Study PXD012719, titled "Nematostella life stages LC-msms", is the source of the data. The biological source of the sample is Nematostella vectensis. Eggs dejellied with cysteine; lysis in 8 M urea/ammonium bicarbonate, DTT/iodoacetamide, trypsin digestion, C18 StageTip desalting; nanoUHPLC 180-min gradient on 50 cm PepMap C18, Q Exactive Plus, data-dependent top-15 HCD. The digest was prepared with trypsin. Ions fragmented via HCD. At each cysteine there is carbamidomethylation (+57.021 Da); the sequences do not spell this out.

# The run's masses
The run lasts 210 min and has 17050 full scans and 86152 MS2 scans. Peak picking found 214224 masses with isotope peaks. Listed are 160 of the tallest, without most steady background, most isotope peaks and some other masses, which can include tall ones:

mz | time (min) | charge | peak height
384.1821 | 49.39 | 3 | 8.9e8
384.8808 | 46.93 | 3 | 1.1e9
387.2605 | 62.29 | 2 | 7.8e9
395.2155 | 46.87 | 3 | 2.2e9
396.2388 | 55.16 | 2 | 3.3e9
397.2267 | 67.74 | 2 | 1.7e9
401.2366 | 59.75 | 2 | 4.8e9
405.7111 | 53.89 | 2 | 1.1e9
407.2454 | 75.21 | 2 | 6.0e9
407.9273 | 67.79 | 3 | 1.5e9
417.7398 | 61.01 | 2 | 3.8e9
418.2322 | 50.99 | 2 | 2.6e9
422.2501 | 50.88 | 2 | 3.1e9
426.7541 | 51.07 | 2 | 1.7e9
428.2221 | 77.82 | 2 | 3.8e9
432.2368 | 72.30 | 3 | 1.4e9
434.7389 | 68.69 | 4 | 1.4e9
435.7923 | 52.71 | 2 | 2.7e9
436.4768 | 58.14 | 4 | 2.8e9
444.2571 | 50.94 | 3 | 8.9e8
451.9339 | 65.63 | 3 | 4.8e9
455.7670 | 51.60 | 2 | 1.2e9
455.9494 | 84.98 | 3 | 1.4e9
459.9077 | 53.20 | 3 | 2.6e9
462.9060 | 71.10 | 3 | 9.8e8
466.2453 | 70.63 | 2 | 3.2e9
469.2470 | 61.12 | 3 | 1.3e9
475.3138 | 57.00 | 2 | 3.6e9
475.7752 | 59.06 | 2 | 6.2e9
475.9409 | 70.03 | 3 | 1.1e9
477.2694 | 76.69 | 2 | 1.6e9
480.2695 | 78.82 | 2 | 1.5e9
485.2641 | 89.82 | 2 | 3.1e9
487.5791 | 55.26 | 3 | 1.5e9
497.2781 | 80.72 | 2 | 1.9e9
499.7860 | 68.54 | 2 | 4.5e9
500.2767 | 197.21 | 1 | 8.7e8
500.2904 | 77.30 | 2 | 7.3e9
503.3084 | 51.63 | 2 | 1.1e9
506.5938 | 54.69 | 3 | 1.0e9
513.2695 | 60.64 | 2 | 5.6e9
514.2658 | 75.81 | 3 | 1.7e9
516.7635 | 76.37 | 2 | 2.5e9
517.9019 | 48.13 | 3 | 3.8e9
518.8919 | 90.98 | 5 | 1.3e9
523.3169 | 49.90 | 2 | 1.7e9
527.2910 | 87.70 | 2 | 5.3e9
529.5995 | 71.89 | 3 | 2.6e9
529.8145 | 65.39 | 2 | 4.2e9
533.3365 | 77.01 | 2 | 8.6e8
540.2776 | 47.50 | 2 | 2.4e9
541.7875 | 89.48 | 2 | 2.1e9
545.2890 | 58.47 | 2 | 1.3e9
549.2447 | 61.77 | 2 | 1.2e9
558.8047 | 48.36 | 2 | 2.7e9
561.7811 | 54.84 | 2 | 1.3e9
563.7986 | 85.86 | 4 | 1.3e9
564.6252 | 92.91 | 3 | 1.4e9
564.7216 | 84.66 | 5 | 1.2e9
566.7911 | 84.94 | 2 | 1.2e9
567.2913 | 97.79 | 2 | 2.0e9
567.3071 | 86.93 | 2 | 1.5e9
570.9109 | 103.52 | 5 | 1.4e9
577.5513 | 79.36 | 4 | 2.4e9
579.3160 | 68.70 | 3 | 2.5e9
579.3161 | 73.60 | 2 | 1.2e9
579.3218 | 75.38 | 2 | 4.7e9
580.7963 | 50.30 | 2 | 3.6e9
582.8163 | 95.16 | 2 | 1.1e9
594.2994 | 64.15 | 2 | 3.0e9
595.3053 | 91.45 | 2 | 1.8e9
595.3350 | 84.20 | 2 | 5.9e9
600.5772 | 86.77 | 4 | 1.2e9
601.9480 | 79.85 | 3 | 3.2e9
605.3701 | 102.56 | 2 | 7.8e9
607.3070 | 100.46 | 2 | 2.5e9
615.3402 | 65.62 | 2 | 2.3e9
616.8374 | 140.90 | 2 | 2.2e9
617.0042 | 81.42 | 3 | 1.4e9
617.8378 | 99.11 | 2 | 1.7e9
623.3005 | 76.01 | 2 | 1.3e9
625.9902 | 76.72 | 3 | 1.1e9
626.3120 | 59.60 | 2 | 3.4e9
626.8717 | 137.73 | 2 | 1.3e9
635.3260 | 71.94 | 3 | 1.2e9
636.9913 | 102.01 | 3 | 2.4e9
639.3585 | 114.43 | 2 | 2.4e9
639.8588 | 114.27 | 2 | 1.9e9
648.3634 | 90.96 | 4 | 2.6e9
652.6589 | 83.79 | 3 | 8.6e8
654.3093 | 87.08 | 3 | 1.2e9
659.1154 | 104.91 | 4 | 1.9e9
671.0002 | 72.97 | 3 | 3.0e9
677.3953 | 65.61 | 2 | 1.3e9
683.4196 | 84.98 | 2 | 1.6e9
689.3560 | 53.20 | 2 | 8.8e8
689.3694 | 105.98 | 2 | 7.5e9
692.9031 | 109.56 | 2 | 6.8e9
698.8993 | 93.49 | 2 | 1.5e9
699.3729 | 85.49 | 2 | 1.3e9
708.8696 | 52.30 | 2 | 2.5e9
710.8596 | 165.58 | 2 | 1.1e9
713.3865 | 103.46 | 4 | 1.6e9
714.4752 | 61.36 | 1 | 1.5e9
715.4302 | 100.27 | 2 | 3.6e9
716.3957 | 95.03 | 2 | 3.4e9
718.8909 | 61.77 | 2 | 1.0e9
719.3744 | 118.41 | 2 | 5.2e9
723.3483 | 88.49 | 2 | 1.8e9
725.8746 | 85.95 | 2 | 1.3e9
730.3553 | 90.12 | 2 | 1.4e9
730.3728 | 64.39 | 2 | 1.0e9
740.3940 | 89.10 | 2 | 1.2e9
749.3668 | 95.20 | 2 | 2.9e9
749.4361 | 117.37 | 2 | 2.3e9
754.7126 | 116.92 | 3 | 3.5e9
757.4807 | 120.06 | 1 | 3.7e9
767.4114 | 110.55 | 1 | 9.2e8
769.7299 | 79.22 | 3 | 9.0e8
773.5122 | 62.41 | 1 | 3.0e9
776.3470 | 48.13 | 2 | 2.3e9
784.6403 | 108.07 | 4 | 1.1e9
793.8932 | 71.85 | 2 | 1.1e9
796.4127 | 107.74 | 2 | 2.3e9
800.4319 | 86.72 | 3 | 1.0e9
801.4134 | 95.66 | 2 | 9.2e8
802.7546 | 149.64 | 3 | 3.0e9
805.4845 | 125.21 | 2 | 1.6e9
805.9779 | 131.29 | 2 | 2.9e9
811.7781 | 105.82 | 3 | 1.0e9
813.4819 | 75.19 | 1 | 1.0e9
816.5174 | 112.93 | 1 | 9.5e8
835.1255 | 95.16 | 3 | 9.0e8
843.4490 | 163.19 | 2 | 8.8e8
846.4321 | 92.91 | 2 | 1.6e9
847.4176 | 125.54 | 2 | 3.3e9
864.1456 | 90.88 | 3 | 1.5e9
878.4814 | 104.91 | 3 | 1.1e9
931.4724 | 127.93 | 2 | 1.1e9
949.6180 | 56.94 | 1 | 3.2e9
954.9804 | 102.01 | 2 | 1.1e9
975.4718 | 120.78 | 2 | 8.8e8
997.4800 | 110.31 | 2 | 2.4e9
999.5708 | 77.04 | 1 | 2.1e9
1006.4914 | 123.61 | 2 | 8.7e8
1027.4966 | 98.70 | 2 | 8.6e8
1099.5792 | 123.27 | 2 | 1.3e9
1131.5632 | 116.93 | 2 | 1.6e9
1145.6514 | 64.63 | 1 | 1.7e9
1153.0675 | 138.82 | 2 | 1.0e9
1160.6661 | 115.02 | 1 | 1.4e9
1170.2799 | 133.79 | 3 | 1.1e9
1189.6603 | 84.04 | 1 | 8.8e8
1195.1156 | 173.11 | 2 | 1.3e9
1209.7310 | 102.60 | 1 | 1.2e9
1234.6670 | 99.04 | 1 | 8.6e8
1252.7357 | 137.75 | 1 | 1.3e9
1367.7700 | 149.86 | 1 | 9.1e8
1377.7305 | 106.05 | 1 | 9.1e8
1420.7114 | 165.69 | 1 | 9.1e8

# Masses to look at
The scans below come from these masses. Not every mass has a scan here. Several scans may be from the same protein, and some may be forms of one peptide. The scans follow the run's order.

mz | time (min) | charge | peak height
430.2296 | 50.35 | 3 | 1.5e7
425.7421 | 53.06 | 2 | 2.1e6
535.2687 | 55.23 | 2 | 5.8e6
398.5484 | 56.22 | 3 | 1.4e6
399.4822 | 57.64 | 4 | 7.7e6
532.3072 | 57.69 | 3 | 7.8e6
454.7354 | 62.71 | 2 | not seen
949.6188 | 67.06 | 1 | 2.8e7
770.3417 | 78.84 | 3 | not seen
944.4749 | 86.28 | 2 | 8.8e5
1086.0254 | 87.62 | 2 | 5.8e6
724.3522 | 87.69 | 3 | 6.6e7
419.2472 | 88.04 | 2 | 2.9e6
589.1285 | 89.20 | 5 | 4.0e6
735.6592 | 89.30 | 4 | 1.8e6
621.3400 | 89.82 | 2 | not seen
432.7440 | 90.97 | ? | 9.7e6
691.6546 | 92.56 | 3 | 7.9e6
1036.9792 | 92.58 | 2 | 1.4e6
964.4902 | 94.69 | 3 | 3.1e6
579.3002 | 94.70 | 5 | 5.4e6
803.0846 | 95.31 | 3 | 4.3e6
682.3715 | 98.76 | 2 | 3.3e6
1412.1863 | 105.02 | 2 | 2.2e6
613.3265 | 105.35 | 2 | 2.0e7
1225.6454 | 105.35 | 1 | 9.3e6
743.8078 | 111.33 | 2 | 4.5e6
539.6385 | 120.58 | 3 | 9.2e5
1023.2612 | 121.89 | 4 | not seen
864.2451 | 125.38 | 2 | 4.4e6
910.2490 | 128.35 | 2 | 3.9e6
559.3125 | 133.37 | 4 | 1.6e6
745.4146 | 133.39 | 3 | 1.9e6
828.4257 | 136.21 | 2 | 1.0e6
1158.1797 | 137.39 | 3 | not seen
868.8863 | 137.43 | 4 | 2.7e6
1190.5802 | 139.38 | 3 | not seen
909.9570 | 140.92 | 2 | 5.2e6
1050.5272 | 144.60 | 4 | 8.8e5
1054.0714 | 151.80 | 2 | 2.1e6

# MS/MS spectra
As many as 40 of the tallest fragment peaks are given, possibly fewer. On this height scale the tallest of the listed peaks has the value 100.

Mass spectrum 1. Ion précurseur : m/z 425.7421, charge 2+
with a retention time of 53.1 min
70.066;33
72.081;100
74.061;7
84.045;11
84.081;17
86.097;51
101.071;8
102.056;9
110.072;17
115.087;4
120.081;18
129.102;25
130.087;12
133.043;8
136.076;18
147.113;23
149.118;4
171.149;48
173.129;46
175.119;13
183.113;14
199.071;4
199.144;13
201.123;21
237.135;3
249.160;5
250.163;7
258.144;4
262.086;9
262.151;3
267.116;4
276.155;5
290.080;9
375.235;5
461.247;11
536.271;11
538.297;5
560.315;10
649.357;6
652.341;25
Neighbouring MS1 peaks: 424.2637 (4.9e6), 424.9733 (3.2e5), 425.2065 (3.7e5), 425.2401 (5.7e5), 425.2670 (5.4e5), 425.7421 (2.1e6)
Assignment: VVNYSLR (prob. 50%); alternatively TVIPYEK as its M+1 isotope (prob. 25%); alternatively something else (prob. 25%)
Source protein: Aldehyde dehydrogenase domain-containing protein (NEMVEDRAFT_v1g89632, A7RQD4), if the peptide is right
Identified fragments (first sequence): 72.081 imm. V; 86.097 imm. L/I; 136.076 imm. Y; 171.149 a2; 173.129 internal SL-CO; 175.119 y1; 183.113 internal SL-H2O; 199.144 b2; 201.123 internal SL; 375.235 y3; 538.297 y4; 652.341 y5

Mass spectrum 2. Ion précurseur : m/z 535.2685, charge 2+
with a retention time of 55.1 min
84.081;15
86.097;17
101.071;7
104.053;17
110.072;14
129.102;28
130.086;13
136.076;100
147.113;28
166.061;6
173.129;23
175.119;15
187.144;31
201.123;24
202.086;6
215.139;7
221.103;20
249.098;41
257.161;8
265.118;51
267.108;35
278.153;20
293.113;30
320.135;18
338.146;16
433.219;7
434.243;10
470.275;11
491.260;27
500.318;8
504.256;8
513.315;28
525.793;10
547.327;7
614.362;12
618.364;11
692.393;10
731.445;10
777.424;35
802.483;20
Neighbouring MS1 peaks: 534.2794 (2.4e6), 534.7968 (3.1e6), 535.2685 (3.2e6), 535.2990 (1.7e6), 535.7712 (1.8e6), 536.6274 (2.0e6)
Assignment: YEYTPIQR (prob. 99%)
Source protein: Sulfatase N-terminal domain-containing protein (NEMVEDRAFT_v1g157973, A7RFN2)
Identified fragments: 86.097 imm. L/I; 101.071 imm. Q; 136.076 imm. Y; 175.119 y1; 257.161 y4^2; 265.118 a2; 293.113 b2; 513.315 y4; 614.362 y5; 777.424 y6

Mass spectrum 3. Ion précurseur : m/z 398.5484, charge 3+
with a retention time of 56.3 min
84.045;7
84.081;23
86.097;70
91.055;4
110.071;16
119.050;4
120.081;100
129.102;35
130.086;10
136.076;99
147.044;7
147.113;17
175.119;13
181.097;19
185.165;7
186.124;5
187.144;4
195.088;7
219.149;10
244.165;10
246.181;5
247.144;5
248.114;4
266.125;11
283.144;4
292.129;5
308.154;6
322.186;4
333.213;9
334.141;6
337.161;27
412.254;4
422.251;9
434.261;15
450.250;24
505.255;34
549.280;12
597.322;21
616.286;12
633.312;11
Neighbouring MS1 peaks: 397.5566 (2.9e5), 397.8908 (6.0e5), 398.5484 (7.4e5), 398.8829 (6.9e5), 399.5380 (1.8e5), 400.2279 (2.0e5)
Assignment: HGAALFYTSVK (prob. 99%)
Source protein: Dynein light intermediate chain (NEMVEDRAFT_v1g40628, A7RRH9)
Identified fragments: 84.081 imm. K-NH3; 86.097 imm. L/I; 110.071 imm. H; 120.081 imm. F; 129.102 y1-H2O; 130.086 y1-NH3; 136.076 imm. Y; 147.113 y1; 195.088 b2; 246.181 y2; 248.114 b3-H2O; 266.125 b3; 333.213 y3; 337.161 b4; 422.251 a5; 434.261 y4; 450.250 b5; 597.322 precursor^2

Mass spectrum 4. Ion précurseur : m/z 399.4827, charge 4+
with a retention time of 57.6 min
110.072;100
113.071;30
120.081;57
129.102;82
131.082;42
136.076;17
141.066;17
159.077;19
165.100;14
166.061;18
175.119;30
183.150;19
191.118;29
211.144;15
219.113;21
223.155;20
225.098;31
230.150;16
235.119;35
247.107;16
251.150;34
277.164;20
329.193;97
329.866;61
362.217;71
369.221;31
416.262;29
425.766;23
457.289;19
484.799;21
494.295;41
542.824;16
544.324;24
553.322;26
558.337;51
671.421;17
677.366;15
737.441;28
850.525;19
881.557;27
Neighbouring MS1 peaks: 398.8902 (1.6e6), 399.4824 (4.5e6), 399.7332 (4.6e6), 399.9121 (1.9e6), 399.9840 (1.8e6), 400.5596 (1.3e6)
Assignment: GTAFIHSPLITKPGR (prob. 99%)
Source protein: Sulfatase N-terminal domain-containing protein (NEMVEDRAFT_v1g157973, A7RFN2)
Identified fragments: 110.072 imm. H; 120.081 imm. F; 131.082 a2; 141.066 b2-H2O; 159.077 b2; 165.100 y3^2; 175.119 y1; 183.150 internal PL-CO; 191.118 internal AF-CO; 211.144 internal PL; 219.113 internal AF; 223.155 internal IH-CO; 225.098 internal HS; 230.150 internal TK; 251.150 internal IH; 329.193 y3; 369.221 y10^3; 457.289 y4; 484.799 y9^2; 544.324 y10-H2O^2; 558.337 y5; 671.421 y6; 881.557 y8

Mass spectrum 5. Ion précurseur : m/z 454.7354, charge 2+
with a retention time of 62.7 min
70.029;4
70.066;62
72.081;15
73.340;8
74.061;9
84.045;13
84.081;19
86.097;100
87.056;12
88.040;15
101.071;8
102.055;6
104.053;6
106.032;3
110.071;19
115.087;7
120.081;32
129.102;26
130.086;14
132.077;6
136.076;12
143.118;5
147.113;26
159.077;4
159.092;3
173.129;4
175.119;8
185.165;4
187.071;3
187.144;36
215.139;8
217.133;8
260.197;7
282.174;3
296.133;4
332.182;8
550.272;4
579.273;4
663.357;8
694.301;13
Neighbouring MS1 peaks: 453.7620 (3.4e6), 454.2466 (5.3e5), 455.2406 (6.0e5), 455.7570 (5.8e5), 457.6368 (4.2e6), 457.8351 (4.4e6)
Assignment: not identified

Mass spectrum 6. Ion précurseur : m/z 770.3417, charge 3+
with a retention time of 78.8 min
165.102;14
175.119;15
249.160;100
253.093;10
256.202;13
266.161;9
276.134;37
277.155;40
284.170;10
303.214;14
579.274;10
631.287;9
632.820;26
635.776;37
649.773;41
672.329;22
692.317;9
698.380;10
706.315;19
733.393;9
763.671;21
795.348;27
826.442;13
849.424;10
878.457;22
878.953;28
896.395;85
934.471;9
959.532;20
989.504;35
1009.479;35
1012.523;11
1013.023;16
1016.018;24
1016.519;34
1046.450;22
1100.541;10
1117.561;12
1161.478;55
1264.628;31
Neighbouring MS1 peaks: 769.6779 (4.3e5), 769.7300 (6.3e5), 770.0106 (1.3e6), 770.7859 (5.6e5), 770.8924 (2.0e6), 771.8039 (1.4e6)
Assignment: no confident match

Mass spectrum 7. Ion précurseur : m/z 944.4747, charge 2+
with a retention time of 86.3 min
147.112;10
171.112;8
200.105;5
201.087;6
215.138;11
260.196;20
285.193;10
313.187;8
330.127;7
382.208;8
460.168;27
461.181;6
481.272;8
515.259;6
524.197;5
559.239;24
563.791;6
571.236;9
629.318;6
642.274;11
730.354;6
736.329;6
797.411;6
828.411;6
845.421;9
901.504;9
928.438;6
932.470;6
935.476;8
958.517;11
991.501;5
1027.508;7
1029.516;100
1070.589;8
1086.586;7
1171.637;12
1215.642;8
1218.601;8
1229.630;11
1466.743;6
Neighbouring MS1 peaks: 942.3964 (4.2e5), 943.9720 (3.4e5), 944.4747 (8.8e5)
Assignment: DDTGAVVSLPPVTNSEASK as its M+1 isotope (prob. 90%)
Source protein: Leucine-rich repeat-containing protein 47 (NEMVEDRAFT_v1g203816, A7RY02)
Identified fragments: 147.112 y1; 171.112 internal AV; 201.087 internal EA; 460.168 b5; 515.259 y10^2; 559.239 b6; 932.470 y9; 935.476 precursor-NH3^2; 1029.516 y10; 1229.630 y12

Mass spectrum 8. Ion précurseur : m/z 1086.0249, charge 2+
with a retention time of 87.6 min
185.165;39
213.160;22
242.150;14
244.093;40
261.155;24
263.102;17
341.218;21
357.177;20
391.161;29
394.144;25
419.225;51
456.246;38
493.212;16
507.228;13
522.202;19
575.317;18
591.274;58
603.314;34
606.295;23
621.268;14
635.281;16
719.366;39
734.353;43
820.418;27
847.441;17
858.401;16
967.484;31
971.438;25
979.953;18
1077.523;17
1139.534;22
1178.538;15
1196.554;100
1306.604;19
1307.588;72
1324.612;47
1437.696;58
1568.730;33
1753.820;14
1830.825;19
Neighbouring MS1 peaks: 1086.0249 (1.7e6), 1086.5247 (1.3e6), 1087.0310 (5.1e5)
Assignment: VIQDFMIQGGDFTKGDGTGGK (prob. 99%)
Source protein: Peptidyl-prolyl cis-trans isomerase (NEMVEDRAFT_v1g191841, A7SNV5)
Identified fragments: 185.165 a2; 213.160 b2; 242.150 internal IQ; 244.093 internal QD; 261.155 y3; 263.102 internal DF; 341.218 b3; 357.177 internal IQD; 391.161 internal QDF; 394.144 internal DFM; 419.225 y5; 456.246 b4; 507.228 internal DFMI; 522.202 internal QDFM; 575.317 a5; 591.274 y7; 603.314 b5; 719.366 y8; 734.353 b6; 820.418 y9; 847.441 b7; 858.401 y17^2; 967.484 y10; 971.438 y19-NH3^2; 979.953 y19^2; 1139.534 y12; 1178.538 y13-H2O; 1196.554 y13; 1306.604 y14-H2O; 1307.588 y14-NH3; 1324.612 y14; 1437.696 y15; 1568.730 y16; 1830.825 y18

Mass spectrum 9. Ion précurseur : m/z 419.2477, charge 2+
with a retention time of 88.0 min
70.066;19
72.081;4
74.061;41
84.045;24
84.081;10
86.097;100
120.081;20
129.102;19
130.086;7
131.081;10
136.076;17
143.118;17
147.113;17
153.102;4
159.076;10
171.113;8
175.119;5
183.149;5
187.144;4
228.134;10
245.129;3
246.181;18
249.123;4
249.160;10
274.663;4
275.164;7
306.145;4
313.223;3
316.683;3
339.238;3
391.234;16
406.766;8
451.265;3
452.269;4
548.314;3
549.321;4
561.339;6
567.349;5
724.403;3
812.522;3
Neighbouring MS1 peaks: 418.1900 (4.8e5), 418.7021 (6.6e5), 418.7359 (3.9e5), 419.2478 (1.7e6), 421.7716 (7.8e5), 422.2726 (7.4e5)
Assignment: IYGLPFK (prob. 98%)
Source protein: Dynein light intermediate chain (NEMVEDRAFT_v1g40628, A7RRH9)
Identified fragments: 70.066 imm. P; 84.081 imm. K-NH3; 86.097 imm. L/I; 120.081 imm. F; 129.102 y1-H2O; 130.086 y1-NH3; 136.076 imm. Y; 143.118 internal GL-CO; 147.113 y1; 171.113 internal GL; 245.129 internal PF; 249.160 a2; 391.234 y3; 561.339 y5; 724.403 y6

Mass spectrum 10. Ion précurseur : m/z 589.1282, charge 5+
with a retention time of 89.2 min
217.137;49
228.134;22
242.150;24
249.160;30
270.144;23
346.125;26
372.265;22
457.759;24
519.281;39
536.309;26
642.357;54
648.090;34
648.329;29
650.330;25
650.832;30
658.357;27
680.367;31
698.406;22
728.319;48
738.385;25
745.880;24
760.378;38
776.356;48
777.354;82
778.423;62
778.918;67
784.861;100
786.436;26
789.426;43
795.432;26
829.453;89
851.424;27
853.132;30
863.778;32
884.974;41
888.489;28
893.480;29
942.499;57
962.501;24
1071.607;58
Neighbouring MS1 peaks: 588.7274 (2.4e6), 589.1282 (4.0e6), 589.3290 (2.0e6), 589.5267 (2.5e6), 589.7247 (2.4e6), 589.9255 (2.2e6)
Assignment: VGLNPAKDFVLQSEEIKPSDKGDVLIK as its M+2 isotope (prob. 60%); alternatively something else (prob. 40%)
Source protein: Glutamine amidotransferase domain-containing protein (NEMVEDRAFT_v1g98072, A7RYV2), if the peptide is right
Identified fragments: 346.125 internal SEE; 536.309 y10^2; 658.357 internal PAKDFV; 795.432 b8; 829.453 y15^2; 884.974 y16-NH3^2; 893.480 y16^2; 942.499 b9; 1071.607 y10

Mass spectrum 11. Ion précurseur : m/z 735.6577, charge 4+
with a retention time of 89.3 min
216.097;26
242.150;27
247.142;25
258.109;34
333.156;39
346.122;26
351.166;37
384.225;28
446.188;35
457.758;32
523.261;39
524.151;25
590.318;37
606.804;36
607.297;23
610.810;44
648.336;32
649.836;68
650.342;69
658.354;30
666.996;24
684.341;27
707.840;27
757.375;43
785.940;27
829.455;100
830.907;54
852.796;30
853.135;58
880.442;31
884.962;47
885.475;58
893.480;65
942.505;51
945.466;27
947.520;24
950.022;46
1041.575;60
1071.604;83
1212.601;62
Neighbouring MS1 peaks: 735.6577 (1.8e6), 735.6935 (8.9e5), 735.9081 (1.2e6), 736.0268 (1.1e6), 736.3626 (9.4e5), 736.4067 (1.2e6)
Assignment: VGLNPAKDFVLQSEEIKPSDKGDVLIK (prob. 90%)
Source protein: Glutamine amidotransferase domain-containing protein (NEMVEDRAFT_v1g98072, A7RYV2)
Identified fragments: 346.122 internal SEE; 384.225 b4; 658.354 internal PAKDFV; 785.940 y14^2; 829.455 y15^2; 852.796 y23^3; 853.135 y23^3 M+1; 884.962 y16-NH3^2; 893.480 y16^2; 942.505 b9; 947.520 y26^3; 950.022 y17^2; 1041.575 b10; 1071.604 y10

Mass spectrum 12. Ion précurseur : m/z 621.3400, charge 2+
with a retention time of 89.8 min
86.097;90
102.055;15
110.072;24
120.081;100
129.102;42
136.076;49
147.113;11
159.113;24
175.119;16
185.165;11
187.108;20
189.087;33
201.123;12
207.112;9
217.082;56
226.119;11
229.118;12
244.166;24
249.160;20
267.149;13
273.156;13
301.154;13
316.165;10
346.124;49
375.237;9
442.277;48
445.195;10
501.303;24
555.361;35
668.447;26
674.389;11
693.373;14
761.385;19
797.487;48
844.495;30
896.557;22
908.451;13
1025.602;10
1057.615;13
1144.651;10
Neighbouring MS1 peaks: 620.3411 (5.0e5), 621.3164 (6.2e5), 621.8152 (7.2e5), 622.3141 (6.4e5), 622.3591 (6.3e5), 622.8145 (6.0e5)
Assignment: SEEVEILPLGR (prob. 99%)
Source protein: Leucine-rich repeat-containing protein 47 (NEMVEDRAFT_v1g203816, A7RY02)
Identified fragments: 86.097 imm. L/I; 102.055 imm. E; 175.119 y1; 189.087 a2; 201.123 internal EV-CO; 217.082 b2; 229.118 internal EV; 346.124 b3; 442.277 y4; 445.195 b4; 555.361 y5; 668.447 y6; 797.487 y7; 896.557 y8; 1025.602 y9

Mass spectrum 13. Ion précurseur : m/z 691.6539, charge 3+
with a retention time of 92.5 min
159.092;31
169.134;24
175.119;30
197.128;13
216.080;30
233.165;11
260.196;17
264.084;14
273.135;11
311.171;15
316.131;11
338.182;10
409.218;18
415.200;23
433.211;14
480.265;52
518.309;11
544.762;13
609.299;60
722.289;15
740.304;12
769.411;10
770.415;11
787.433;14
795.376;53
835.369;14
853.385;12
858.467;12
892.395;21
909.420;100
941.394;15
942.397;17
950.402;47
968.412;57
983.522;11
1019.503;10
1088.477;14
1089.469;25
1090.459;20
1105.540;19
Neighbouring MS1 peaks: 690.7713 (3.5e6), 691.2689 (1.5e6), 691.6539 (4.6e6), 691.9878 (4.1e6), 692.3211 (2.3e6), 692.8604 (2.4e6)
Assignment: EEMVHNIDPVNWEAAYR (prob. 99%)
Source protein: Sulfatase N-terminal domain-containing protein (NEMVEDRAFT_v1g157973, A7RFN2)
Identified fragments: 159.092 imm. W; 169.134 internal PV-CO; 175.119 y1; 197.128 internal PV; 311.171 internal PVN; 316.131 internal WE; 338.182 y2; 409.218 y3; 544.762 y9-NH3^2; 609.299 y5; 722.289 b6-H2O; 740.304 b6; 795.376 y6; 835.369 b7-H2O; 853.385 b7; 892.395 y7-NH3; 909.420 y7; 950.402 b8-H2O; 968.412 b8; 1105.540 y9

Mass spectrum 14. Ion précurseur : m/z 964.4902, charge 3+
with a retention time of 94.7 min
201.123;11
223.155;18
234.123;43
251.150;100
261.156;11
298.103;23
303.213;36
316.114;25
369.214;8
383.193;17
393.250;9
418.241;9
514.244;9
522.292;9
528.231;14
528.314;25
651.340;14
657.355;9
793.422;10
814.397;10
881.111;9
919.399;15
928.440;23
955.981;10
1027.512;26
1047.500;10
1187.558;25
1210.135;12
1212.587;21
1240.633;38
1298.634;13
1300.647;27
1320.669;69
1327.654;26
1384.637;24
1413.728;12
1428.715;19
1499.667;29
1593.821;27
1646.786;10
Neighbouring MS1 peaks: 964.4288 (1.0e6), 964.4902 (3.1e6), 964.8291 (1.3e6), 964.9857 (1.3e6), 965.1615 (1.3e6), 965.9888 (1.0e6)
Assignment: IHPSDLDIYDKPVVYNEVFLDDKR as its M+1 isotope (prob. 90%)
Source protein: MICOS complex subunit (NEMVEDRAFT_v1g210155, A7SCI9)
Identified fragments: 223.155 a2; 251.150 b2; 303.213 y2; 418.241 y3; 528.231 internal PSDLD; 793.422 y6; 1298.634 y10; 1320.669 y22^2; 1593.821 y13

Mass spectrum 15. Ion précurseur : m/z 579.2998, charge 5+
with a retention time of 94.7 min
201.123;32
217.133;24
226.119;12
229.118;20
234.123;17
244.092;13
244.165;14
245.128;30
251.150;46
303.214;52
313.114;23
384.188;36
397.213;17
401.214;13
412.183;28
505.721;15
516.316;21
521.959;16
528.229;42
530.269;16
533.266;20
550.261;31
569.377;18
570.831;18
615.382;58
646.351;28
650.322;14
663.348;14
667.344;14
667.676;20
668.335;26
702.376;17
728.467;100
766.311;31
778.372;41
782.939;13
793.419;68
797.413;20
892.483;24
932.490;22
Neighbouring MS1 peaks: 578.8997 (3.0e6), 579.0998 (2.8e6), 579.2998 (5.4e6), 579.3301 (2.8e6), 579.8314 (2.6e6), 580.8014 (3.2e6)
Assignment: IHPSDLDIYDKPVVYNEVFLDDKR as its M+2 isotope (prob. 90%)
Source protein: MICOS complex subunit (NEMVEDRAFT_v1g210155, A7SCI9)
Identified fragments: 251.150 b2; 303.214 y2; 397.213 y6^2; 401.214 y3-NH3; 528.229 internal PSDLD; 533.266 y4; 550.261 b5; 646.351 y5; 663.348 b6; 667.344 y16^3; 667.676 y16^3 M+1; 778.372 b7; 793.419 y6; 797.413 y13^2; 892.483 y7

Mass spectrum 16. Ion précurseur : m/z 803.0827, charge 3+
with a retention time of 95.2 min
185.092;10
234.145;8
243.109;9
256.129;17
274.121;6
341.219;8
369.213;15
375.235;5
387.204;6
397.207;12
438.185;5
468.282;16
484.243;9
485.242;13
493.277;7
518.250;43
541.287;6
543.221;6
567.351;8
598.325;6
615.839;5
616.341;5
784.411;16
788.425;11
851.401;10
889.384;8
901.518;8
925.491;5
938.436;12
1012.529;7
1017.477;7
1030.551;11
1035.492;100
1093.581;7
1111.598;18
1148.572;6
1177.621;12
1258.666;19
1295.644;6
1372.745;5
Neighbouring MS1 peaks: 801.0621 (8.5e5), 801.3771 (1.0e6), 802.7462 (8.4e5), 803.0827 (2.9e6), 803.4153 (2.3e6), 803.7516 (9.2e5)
Assignment: SPALVVDKDSVFIPSGWDSMKK as its M+1 isotope (prob. 99%)
Source protein: Dynein light intermediate chain (NEMVEDRAFT_v1g40628, A7RRH9)
Identified fragments: 185.092 b2; 256.129 b3; 341.219 a4; 369.213 b4; 468.282 b5; 493.277 y4; 518.250 y9^2; 543.221 internal PSGWD; 567.351 b6; 851.401 y7; 925.491 b9; 938.436 y8; 1012.529 b10; 1017.477 y9-H2O; 1035.492 y9; 1093.581 b11-H2O; 1111.598 b11; 1148.572 y10; 1258.666 b12; 1295.644 y11

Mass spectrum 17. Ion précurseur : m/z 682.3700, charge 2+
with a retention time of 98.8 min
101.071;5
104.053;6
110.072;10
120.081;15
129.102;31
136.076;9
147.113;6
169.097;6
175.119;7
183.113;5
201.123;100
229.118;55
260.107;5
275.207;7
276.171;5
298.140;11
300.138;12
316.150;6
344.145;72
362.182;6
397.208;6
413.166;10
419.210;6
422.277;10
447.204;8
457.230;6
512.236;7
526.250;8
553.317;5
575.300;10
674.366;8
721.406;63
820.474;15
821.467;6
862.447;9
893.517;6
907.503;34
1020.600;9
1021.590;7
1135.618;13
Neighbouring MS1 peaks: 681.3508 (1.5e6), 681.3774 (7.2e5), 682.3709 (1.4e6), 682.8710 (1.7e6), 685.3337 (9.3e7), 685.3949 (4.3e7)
Assignment: DLDLSVPAMFKK (prob. 99%)
Source protein: Leucine-rich repeat-containing protein 47 (NEMVEDRAFT_v1g203816, A7RY02)
Identified fragments: 104.053 imm. M; 120.081 imm. F; 129.102 y1-H2O; 147.113 y1; 169.097 internal PA; 201.123 a2; 229.118 b2; 275.207 y2; 276.171 internal FK; 300.138 internal PAM; 316.150 a3; 344.145 b3; 422.277 y3; 447.204 internal PAMF; 457.230 b4; 526.250 b5-H2O; 553.317 y4; 575.300 internal PAMFK; 721.406 y6; 820.474 y7; 907.503 y8; 1135.618 y10

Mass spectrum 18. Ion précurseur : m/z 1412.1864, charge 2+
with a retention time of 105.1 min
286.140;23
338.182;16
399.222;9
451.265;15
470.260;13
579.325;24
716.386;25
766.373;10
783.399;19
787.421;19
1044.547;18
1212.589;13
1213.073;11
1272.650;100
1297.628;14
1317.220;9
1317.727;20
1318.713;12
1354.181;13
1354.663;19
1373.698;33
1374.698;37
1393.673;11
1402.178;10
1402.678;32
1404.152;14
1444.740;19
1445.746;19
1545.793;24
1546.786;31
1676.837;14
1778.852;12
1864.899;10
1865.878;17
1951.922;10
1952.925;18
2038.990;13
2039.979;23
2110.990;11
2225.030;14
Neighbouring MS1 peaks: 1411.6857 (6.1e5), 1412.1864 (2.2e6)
Assignment: DLGLAQNASSSTMTATPMGSLAHQIYR as its M+2 isotope (prob. 98%)
Source protein: 3-hydroxyisobutyrate dehydrogenase (NEMVEDRAFT_v1g178116, A7RHX8)
Identified fragments: 286.140 b3; 338.182 y2; 399.222 b4; 451.265 y3; 470.260 b5; 579.325 y4; 716.386 y5; 766.373 b8-NH3; 783.399 b8; 787.421 y6; 1044.547 y9; 1272.650 y11; 1373.698 y12; 1374.698 y12 M+1; 1402.178 precursor-H2O^2; 1402.678 precursor-NH3^2; 1444.740 y13; 1445.746 y13 M+1; 1545.793 y14; 1546.786 y14 M+1; 1676.837 y15; 1864.899 y17; 1951.922 y18; 1952.925 y18 M+1; 2038.990 y19; 2039.979 y19 M+1; 2225.030 b23-H2O

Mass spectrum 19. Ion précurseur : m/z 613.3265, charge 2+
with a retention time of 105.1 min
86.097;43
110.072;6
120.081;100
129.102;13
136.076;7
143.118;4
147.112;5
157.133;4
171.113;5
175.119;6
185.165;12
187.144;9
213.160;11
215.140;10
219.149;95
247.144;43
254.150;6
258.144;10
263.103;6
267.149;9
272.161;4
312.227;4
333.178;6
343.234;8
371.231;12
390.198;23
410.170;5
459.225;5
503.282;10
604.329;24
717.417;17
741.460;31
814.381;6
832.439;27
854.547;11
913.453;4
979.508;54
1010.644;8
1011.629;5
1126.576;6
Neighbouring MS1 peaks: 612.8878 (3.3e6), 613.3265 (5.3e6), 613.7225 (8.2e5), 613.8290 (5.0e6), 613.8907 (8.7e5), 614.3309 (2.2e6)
Assignment: VFFDITIGGEK (prob. 99%)
Source protein: Peptidyl-prolyl cis-trans isomerase (NEMVEDRAFT_v1g191841, A7SNV5)
Identified fragments: 86.097 imm. L/I; 120.081 imm. F; 129.102 y1-H2O; 143.118 internal IG-CO; 147.112 y1; 171.113 internal IG; 187.144 internal IT-CO; 215.140 internal IT; 219.149 a2; 247.144 b2; 254.150 internal TIG-H2O; 258.144 y2-H2O; 263.103 internal FD; 272.161 internal TIG; 333.178 y3; 390.198 y4; 410.170 internal FFD; 503.282 y5; 604.329 y6; 717.417 y7; 832.439 y8; 979.508 y9; 1126.576 y10

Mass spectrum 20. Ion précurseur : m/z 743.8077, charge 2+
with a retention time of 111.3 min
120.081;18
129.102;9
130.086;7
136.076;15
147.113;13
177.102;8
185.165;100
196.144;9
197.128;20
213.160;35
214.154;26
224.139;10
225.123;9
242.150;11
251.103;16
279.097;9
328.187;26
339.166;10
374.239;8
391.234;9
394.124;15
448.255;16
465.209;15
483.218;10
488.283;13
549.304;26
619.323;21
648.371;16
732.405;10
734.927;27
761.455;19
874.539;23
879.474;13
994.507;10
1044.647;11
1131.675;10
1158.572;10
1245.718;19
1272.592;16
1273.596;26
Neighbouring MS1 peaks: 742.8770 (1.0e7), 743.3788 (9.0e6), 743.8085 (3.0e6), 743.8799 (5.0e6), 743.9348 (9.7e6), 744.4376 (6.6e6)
Assignment: GFDSYFGYWCGK (prob. 60%); alternatively something else (prob. 40%)
Source protein: Sulfatase N-terminal domain-containing protein (NEMVEDRAFT_v1g157973, A7RFN2), if the peptide is right
Identified fragments: 120.081 imm. F; 129.102 y1-H2O; 130.086 y1-NH3; 136.076 imm. Y; 147.113 y1; 177.102 a2

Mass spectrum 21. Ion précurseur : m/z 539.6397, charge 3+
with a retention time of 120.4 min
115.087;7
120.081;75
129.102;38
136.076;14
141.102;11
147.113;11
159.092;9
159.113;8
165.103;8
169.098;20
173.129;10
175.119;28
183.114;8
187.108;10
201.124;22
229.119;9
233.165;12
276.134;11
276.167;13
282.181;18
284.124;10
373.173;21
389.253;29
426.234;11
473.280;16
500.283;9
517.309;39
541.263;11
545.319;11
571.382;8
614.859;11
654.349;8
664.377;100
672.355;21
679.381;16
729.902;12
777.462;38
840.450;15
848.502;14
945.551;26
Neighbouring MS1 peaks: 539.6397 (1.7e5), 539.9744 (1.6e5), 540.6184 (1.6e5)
Assignment: ISVSGLDPAIFQLTR (prob. 99%)
Source protein: Leucine-rich repeat-containing protein 47 (NEMVEDRAFT_v1g203816, A7RY02)
Identified fragments: 120.081 imm. F; 141.102 internal PA-CO; 159.113 internal SV-CO; 169.098 internal PA; 173.129 a2; 175.119 y1; 183.114 b2-H2O; 187.108 internal SV; 201.124 b2; 229.119 internal LD; 276.134 internal FQ; 276.167 y2; 282.181 b3-H2O; 284.124 internal DPA; 373.173 internal SGLD; 389.253 y3; 426.234 b5-H2O; 473.280 y8^2; 500.283 y4-NH3; 517.309 y4; 654.349 b7-H2O; 664.377 y5; 672.355 b7; 777.462 y6; 840.450 b9; 848.502 y7; 945.551 y8

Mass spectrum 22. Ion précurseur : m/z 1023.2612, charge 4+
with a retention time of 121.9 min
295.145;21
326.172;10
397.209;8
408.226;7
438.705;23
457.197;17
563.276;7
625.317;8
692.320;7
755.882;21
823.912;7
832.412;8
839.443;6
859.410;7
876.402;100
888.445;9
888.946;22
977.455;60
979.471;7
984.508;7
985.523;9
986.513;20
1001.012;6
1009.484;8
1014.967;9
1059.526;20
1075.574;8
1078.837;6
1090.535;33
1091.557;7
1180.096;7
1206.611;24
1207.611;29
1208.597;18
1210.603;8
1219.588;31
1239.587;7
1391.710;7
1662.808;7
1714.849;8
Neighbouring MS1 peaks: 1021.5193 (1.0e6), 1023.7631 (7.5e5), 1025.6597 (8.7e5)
Assignment: FFIVDKPVEMPETELVNEGVTPVEAVEITPSESQNSK as its M+1 isotope (prob. 90%)
Source protein: MICOS complex subunit (NEMVEDRAFT_v1g210155, A7SCI9)
Identified fragments: 295.145 b2; 326.172 internal PVE; 397.209 internal PVEA; 408.226 b3; 438.705 y8^2; 563.276 y5; 625.317 internal PVEAVE; 692.320 y6; 876.402 y8; 888.445 b15^2; 888.946 b15^2 M+1; 977.455 y9; 1059.526 b18^2; 1075.574 b9; 1090.535 y10; 1206.611 b10; 1207.611 b10 M+1; 1219.588 y11; 1662.808 b14; 1714.849 y16

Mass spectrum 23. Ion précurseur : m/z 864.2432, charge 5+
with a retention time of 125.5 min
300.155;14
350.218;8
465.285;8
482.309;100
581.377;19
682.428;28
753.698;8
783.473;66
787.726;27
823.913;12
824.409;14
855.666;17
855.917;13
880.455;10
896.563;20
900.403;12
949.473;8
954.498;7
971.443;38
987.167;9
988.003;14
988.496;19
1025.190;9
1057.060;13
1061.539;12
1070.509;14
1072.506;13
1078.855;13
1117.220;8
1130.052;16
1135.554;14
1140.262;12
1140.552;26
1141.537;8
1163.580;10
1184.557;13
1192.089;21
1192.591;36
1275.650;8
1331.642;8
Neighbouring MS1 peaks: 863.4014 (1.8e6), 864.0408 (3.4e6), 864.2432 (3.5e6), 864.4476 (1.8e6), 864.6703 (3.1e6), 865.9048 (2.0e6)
Assignment: AIDFSGNSLEKLPAEIGHMEHLQTLN[Deamidated]LNCNALTTVPPLR as its M+2 isotope (prob. 20%); alternatively AIDFSGNSLEKLPAEIGHMEHLQTLNLN[Deamidated]CNALTTVPPLR as its M+2 isotope (prob. 15%); alternatively AIDFSGNSLEKLPAEIGHMEHLQTLNLNCN[Deamidated]ALTTVPPLR as its M+2 isotope (prob. 10%); alternatively AIDFSGNSLEKLPAEIGHMEHLQTLNLNCNALTTVPPLR as its M+3 isotope (prob. 5%); alternatively something else (prob. 50%)
Source protein: Leucine-rich repeat-containing protein 47 (NEMVEDRAFT_v1g203816, A7RY02), if the peptide is right
Identified fragments (first sequence): 300.155 b3; 465.285 y4-NH3; 482.309 y4; 581.377 y5; 682.428 y6; 783.473 y7; 896.563 y8; 954.498 y17-H2O^2; 1070.509 b20^2; 1078.855 b29^3; 1130.052 b21-H2O^2; 1140.552 b31^3; 1275.650 b12

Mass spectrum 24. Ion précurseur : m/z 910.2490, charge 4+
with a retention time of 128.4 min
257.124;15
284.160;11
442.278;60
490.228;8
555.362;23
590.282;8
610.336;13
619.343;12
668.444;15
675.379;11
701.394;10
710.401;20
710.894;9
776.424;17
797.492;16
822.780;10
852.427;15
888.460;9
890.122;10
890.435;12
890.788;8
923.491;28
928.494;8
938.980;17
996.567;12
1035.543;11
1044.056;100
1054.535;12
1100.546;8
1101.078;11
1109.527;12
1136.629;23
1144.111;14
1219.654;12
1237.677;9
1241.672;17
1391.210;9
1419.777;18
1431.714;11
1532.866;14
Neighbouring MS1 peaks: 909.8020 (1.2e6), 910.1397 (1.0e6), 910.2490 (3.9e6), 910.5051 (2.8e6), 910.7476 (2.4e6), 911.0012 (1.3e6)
Assignment: VLATIATHSLETLSLPLTYDAGKSEEVEILPLGR as its M+1 isotope (prob. 90%)
Source protein: Leucine-rich repeat-containing protein 47 (NEMVEDRAFT_v1g203816, A7RY02)
Identified fragments: 442.278 y4; 555.362 y5; 590.282 internal PLTYD; 610.336 b12-H2O^2; 619.343 b12^2; 668.444 y6; 710.401 b14-H2O^2; 797.492 y7; 888.460 y16^2; 938.980 y17^2; 1035.543 y19-NH3^2; 1044.056 y19^2; 1136.629 b11; 1144.111 y21^2; 1219.654 b12-H2O; 1237.677 b12; 1241.672 y11; 1419.777 b14-H2O; 1532.866 b15-H2O

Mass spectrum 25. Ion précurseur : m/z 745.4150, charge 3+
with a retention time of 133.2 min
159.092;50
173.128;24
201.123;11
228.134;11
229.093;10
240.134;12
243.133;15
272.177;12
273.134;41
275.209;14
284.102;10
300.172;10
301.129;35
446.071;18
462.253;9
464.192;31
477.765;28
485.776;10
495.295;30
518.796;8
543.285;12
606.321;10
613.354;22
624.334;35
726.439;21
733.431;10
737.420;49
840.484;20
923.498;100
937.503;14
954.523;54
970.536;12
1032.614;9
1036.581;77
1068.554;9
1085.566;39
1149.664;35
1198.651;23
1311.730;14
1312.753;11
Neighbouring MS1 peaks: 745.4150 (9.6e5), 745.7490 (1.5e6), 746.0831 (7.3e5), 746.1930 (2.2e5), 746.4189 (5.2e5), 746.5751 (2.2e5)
Assignment: KELEILNNMLIWLEGYKK (prob. 99%)
Source protein: Sulfatase N-terminal domain-containing protein (NEMVEDRAFT_v1g157973, A7RFN2)
Identified fragments: 159.092 imm. W; 228.134 internal LN; 229.093 internal NN; 240.134 b2-H2O; 243.133 internal EL; 272.177 internal IW-CO; 275.209 y2; 300.172 internal IW; 462.253 y7^2; 477.765 b8^2; 495.295 y4; 518.796 y8^2; 543.285 b9^2; 606.321 y5-H2O; 613.354 b5; 624.334 y5; 726.439 b6; 737.420 y6; 840.484 b7; 923.498 y7; 937.503 b8-NH3; 954.523 b8; 1036.581 y8; 1085.566 b9; 1149.664 y9; 1198.651 b10; 1311.730 b11

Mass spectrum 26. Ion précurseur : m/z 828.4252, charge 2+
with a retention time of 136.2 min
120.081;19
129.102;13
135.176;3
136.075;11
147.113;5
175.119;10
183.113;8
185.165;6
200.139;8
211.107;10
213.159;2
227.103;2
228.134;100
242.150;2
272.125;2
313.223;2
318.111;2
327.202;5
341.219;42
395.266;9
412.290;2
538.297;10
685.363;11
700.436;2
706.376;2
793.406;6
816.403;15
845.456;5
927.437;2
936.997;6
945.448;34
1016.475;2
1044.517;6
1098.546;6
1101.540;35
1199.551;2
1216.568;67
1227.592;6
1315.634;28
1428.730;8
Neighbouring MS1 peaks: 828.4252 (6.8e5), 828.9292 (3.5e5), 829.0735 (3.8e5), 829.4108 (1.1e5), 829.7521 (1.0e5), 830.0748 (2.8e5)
Assignment: LNLVDGVEMFSYLR (prob. 99%)
Source protein: Leucine-rich repeat-containing protein 47 (NEMVEDRAFT_v1g203816, A7RY02)
Identified fragments: 120.081 imm. F; 136.075 imm. Y; 175.119 y1; 185.165 internal LV-CO; 200.139 a2; 211.107 b2-NH3; 213.159 internal LV; 228.134 b2; 272.125 internal VDG; 313.223 a3; 327.202 internal NLV; 341.219 b3; 538.297 y4; 685.363 y5; 816.403 y6; 927.437 y7-H2O; 945.448 y7; 1044.517 y8; 1101.540 y9; 1199.551 y10-NH3; 1216.568 y10; 1315.634 y11; 1428.730 y12

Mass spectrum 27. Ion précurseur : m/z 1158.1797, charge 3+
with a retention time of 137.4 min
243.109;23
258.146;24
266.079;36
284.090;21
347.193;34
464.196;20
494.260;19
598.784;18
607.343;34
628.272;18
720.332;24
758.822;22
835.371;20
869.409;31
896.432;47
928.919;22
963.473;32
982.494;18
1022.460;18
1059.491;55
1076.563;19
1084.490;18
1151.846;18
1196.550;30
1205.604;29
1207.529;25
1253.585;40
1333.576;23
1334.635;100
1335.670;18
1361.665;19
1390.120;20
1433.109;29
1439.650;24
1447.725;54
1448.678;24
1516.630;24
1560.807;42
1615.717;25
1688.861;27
Assignment: YGWGLDLHDSEQDVWTEWGHYSSDLFAEK as its M+2 isotope (prob. 99%)
Source protein: Sulfatase N-terminal domain-containing protein (NEMVEDRAFT_v1g157973, A7RFN2)
Identified fragments: 258.146 y2-H2O; 347.193 y3; 464.196 b4; 494.260 y4; 598.784 y10^2; 607.343 y5; 628.272 b11-H2O^2; 720.332 y12^2; 758.822 b13^2; 835.371 y14^2; 896.432 y8; 1059.491 y9; 1151.846 precursor-NH3^3; 1196.550 y10; 1207.529 y20^2; 1253.585 y11; 1333.576 y22^2; 1390.120 y23^2; 1439.650 y12; 1516.630 b13; 1615.717 b14

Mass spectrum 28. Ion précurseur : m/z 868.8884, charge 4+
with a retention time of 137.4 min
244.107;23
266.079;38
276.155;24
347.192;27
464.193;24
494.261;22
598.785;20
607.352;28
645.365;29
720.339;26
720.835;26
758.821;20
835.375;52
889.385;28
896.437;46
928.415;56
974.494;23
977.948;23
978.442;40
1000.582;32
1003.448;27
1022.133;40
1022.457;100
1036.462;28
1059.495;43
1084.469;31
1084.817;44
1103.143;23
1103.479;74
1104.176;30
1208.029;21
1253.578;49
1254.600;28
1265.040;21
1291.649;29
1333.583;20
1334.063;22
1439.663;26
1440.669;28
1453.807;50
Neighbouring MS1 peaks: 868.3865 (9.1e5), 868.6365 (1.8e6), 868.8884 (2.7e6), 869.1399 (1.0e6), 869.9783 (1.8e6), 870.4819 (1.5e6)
Assignment: YGWGLDLHDSEQDVWTEWGHYSSDLFAEK as its M+2 isotope (prob. 99%)
Source protein: Sulfatase N-terminal domain-containing protein (NEMVEDRAFT_v1g157973, A7RFN2)
Identified fragments: 244.107 internal GW; 276.155 y2; 347.192 y3; 464.193 b4; 494.261 y4; 598.785 y10^2; 607.352 y5; 720.339 y12^2; 720.835 y12^2 M+1; 758.821 b13^2; 835.375 y14^2; 889.385 y22^3; 896.437 y8; 928.415 y15^2; 977.948 y16^2; 978.442 y16^2 M+1; 1022.133 y26^3; 1059.495 y9; 1103.143 y28^3; 1103.479 y28^3 M+1; 1253.578 y11; 1265.040 y21^2; 1333.583 y22^2; 1439.663 y12; 1440.669 y12 M+1

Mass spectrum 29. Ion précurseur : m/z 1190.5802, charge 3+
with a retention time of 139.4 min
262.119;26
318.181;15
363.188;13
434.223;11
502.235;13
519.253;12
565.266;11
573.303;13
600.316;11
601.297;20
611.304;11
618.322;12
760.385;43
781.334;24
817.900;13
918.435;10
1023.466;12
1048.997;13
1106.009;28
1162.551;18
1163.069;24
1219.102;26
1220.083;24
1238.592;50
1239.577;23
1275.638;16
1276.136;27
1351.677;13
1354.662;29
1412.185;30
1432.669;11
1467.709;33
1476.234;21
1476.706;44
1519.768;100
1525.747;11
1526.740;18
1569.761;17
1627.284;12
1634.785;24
Assignment: GLFNSVQDGTLLIDCSTIDPALSKEISEMASEK as its M+1 isotope (prob. 70%); alternatively GLFNSVQ[Deamidated]DGTLLIDCSTIDPALSKEISEMASEK (prob. 20%)
Source protein: 3-hydroxyisobutyrate dehydrogenase (NEMVEDRAFT_v1g178116, A7RHX8)
Identified fragments (first sequence): 262.119 internal FN; 318.181 b3; 363.188 y3; 434.223 y4; 502.235 b5-NH3; 519.253 b5; 565.266 y5; 600.316 b6-H2O; 601.297 b6-NH3; 618.322 b6; 760.385 y14^2; 781.334 y7; 817.900 y15^2; 918.435 b9; 1023.466 y9; 1106.009 y20^2; 1162.551 y21^2; 1219.102 y22^2; 1238.592 y11; 1275.638 y23^2; 1276.136 y23^2 M+1; 1351.677 y12; 1354.662 y25^2; 1412.185 y26^2; 1467.709 y27-NH3^2; 1519.768 y14; 1525.747 y28^2; 1634.785 y15

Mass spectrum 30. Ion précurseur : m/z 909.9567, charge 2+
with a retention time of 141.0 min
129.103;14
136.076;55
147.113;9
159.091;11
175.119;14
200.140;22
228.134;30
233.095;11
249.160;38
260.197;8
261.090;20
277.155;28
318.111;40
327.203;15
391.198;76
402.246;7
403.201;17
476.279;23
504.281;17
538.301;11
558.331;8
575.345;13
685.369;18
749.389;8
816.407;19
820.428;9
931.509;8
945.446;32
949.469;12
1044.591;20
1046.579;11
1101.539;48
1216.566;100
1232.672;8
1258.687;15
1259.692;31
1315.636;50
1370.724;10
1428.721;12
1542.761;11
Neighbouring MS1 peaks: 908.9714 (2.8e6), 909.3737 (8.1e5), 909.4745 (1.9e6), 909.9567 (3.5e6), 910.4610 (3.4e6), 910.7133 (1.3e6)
Compared with scan 26, this peptide measures about 163.06 Da heavier. Shared peaks include scan 26's y4, y5, y6, y7, y9, y10, y11 and y12. Moved by the same mass: scan 26's b2 to 391.198 (b3 here), b3 to 504.281 (b4 here).
Assignment: YLNLVDGVEMFSYLR (prob. 99%)
Source protein: Leucine-rich repeat-containing protein 47 (NEMVEDRAFT_v1g203816, A7RY02)
Identified fragments: 136.076 imm. Y; 175.119 y1; 200.140 internal LN-CO; 228.134 internal LN; 233.095 internal EM-CO; 249.160 a2; 261.090 internal EM; 277.155 b2; 327.203 internal NLV; 391.198 b3; 504.281 b4; 538.301 y4; 685.369 y5; 816.407 y6; 945.446 y7; 1101.539 y9; 1216.566 y10; 1315.636 y11; 1428.721 y12; 1542.761 y13

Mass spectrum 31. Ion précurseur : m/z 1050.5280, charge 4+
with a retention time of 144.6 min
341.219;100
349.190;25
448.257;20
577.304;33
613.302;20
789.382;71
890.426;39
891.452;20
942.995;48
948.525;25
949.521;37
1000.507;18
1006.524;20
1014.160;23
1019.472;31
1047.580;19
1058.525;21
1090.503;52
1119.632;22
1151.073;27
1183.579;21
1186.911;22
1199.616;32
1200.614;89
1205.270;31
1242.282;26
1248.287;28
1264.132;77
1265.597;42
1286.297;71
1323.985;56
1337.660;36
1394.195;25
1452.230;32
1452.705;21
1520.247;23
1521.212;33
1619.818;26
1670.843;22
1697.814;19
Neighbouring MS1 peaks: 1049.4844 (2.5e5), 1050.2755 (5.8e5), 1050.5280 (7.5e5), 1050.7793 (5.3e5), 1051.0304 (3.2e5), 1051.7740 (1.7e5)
Assignment: NLLDQGYGVVVHDIFPESVDDLRQLGAGVAETPDEVAMK as its M+2 isotope (prob. 90%)
Source protein: 3-hydroxyisobutyrate dehydrogenase (NEMVEDRAFT_v1g178116, A7RHX8)
Identified fragments: 341.219 b3; 349.190 y3; 448.257 y4; 577.304 y5; 789.382 y7; 890.426 y8; 942.995 y18^2; 1000.507 y19^2; 1019.472 y9; 1090.503 y10; 1151.073 y22^2; 1205.270 y34^3; 1264.132 y24^2; 1286.297 y36^3; 1323.985 y37^3; 1337.660 y25^2; 1394.195 y26^2; 1520.247 y28^2; 1670.843 b15

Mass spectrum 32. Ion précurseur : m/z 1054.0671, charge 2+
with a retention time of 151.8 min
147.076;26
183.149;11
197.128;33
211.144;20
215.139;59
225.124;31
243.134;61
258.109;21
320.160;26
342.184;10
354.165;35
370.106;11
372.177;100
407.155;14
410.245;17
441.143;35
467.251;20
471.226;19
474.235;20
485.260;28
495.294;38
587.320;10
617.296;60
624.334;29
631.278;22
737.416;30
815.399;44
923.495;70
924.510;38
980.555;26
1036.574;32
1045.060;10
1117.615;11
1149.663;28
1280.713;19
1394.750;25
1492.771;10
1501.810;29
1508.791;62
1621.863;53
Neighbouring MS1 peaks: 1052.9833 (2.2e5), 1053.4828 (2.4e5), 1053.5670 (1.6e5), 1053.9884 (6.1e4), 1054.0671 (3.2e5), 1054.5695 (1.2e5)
Assignment: ELEILNNMLIWLEGYKK as its M+1 isotope (prob. 99%)
Source protein: Sulfatase N-terminal domain-containing protein (NEMVEDRAFT_v1g157973, A7RFN2)
Identified fragments: 215.139 a2; 225.124 b2-H2O; 243.134 b2; 354.165 b3-H2O; 372.177 b3; 467.251 b4-H2O; 485.260 b4; 495.294 y4; 624.334 y5; 737.416 y6; 923.495 y7; 1036.574 y8; 1045.060 precursor-NH3^2; 1149.663 y9; 1280.713 y10; 1394.750 y11; 1508.791 y12; 1621.863 y13

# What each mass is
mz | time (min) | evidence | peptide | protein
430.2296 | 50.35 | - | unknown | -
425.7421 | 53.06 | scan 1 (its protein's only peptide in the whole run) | VVNYSLR (uncertain) | Aldehyde dehydrogenase domain-containing protein (A7RQD4), if the peptide is right (rests on one peptide)
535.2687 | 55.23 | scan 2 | YEYTPIQR | Sulfatase N-terminal domain-containing protein (A7RFN2)
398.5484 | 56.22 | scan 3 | HGAALFYTSVK | Dynein light intermediate chain (A7RRH9)
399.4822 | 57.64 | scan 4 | GTAFIHSPLITKPGR | Sulfatase N-terminal domain-containing protein (A7RFN2)
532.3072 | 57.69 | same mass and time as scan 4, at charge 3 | GTAFIHSPLITKPGR | Sulfatase N-terminal domain-containing protein (A7RFN2)
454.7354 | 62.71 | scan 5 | unknown | -
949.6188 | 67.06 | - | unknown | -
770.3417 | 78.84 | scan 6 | unknown | -
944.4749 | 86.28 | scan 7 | DDTGAVVSLPPVTNSEASK as its M+1 isotope | Leucine-rich repeat-containing protein 47 (A7RY02)
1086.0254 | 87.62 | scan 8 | VIQDFMIQGGDFTKGDGTGGK | Peptidyl-prolyl cis-trans isomerase (A7SNV5)
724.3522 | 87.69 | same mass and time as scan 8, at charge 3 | VIQDFMIQGGDFTKGDGTGGK | Peptidyl-prolyl cis-trans isomerase (A7SNV5)
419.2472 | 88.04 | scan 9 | IYGLPFK | Dynein light intermediate chain (A7RRH9)
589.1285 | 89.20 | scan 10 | VGLNPAKDFVLQSEEIKPSDKGDVLIK as its M+2 isotope (uncertain) | Glutamine amidotransferase domain-containing protein (A7RYV2), if the peptide is right
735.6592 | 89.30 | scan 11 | VGLNPAKDFVLQSEEIKPSDKGDVLIK | Glutamine amidotransferase domain-containing protein (A7RYV2)
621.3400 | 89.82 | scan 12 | SEEVEILPLGR | Leucine-rich repeat-containing protein 47 (A7RY02)
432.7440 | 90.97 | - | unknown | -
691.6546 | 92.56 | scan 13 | EEMVHNIDPVNWEAAYR | Sulfatase N-terminal domain-containing protein (A7RFN2)
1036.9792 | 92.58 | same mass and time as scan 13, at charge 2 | EEMVHNIDPVNWEAAYR | Sulfatase N-terminal domain-containing protein (A7RFN2)
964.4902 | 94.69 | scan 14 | IHPSDLDIYDKPVVYNEVFLDDKR as its M+1 isotope | MICOS complex subunit (A7SCI9)
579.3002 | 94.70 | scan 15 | IHPSDLDIYDKPVVYNEVFLDDKR as its M+2 isotope | MICOS complex subunit (A7SCI9)
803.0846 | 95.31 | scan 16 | SPALVVDKDSVFIPSGWDSMKK as its M+1 isotope | Dynein light intermediate chain (A7RRH9)
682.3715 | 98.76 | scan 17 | DLDLSVPAMFKK | Leucine-rich repeat-containing protein 47 (A7RY02)
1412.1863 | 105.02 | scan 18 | DLGLAQNASSSTMTATPMGSLAHQIYR as its M+2 isotope | 3-hydroxyisobutyrate dehydrogenase (A7RHX8)
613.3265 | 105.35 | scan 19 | VFFDITIGGEK | Peptidyl-prolyl cis-trans isomerase (A7SNV5)
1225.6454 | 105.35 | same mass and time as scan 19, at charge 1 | VFFDITIGGEK | Peptidyl-prolyl cis-trans isomerase (A7SNV5)
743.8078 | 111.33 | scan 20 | GFDSYFGYWCGK (uncertain) | Sulfatase N-terminal domain-containing protein (A7RFN2), if the peptide is right
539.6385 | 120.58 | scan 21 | ISVSGLDPAIFQLTR | Leucine-rich repeat-containing protein 47 (A7RY02)
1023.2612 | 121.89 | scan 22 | FFIVDKPVEMPETELVNEGVTPVEAVEITPSESQNSK as its M+1 isotope | MICOS complex subunit (A7SCI9)
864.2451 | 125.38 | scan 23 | AIDFSGNSLEKLPAEIGHMEHLQTLN[Deamidated]LNCNALTTVPPLR as its M+2 isotope (only a guess) | Leucine-rich repeat-containing protein 47 (A7RY02), if the peptide is right
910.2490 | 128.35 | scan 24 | VLATIATHSLETLSLPLTYDAGKSEEVEILPLGR as its M+1 isotope | Leucine-rich repeat-containing protein 47 (A7RY02)
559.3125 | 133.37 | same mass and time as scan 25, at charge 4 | KELEILNNMLIWLEGYKK | Sulfatase N-terminal domain-containing protein (A7RFN2)
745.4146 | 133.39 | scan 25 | KELEILNNMLIWLEGYKK | Sulfatase N-terminal domain-containing protein (A7RFN2)
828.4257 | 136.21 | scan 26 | LNLVDGVEMFSYLR | Leucine-rich repeat-containing protein 47 (A7RY02)
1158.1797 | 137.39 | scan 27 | YGWGLDLHDSEQDVWTEWGHYSSDLFAEK as its M+2 isotope | Sulfatase N-terminal domain-containing protein (A7RFN2)
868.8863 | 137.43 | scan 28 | YGWGLDLHDSEQDVWTEWGHYSSDLFAEK as its M+2 isotope | Sulfatase N-terminal domain-containing protein (A7RFN2)
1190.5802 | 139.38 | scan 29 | GLFNSVQDGTLLIDCSTIDPALSKEISEMASEK as its M+1 isotope (uncertain) | 3-hydroxyisobutyrate dehydrogenase (A7RHX8)
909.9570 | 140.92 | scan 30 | YLNLVDGVEMFSYLR | Leucine-rich repeat-containing protein 47 (A7RY02)
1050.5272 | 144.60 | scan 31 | NLLDQGYGVVVHDIFPESVDDLRQLGAGVAETPDEVAMK as its M+2 isotope | 3-hydroxyisobutyrate dehydrogenase (A7RHX8)
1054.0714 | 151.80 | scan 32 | ELEILNNMLIWLEGYKK as its M+1 isotope | Sulfatase N-terminal domain-containing protein (A7RFN2)

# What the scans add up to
- Scans 2, 4, 13, 25, 27, 28 and 32: 6 peptides of Sulfatase N-terminal domain-containing protein (NEMVEDRAFT_v1g157973, A7RFN2). These scans cover residues 133-140, 164-192, 311-325, 372-388 and 462-479 of its 512 residues. Scan 20 may belong here too.
- Scans 3, 9 and 16: 3 peptides of Dynein light intermediate chain (NEMVEDRAFT_v1g40628, A7RRH9). These scans cover residues 226-236 and 252-280 of its 422 residues.
- Scans 7, 12, 17, 21, 24, 26 and 30: 7 peptides of Leucine-rich repeat-containing protein 47 (NEMVEDRAFT_v1g203816, A7RY02). These scans cover residues 28-42, 303-314, 331-364 and 400-433 of its 522 residues. Scan 23 may belong here too.
- Scans 8 and 19: 2 peptides of Peptidyl-prolyl cis-trans isomerase (NEMVEDRAFT_v1g191841, A7SNV5). These scans cover residues 29-39 and 79-99 of its 203 residues.
- Scans 14, 15 and 22: 2 peptides of MICOS complex subunit (NEMVEDRAFT_v1g210155, A7SCI9). These scans cover residues 36-59 and 209-245 of its 336 residues.
- Scans 18, 29 and 31: 3 peptides of 3-hydroxyisobutyrate dehydrogenase (NEMVEDRAFT_v1g178116, A7RHX8). These scans cover residues 50-88, 111-143 and 278-304 of its 327 residues.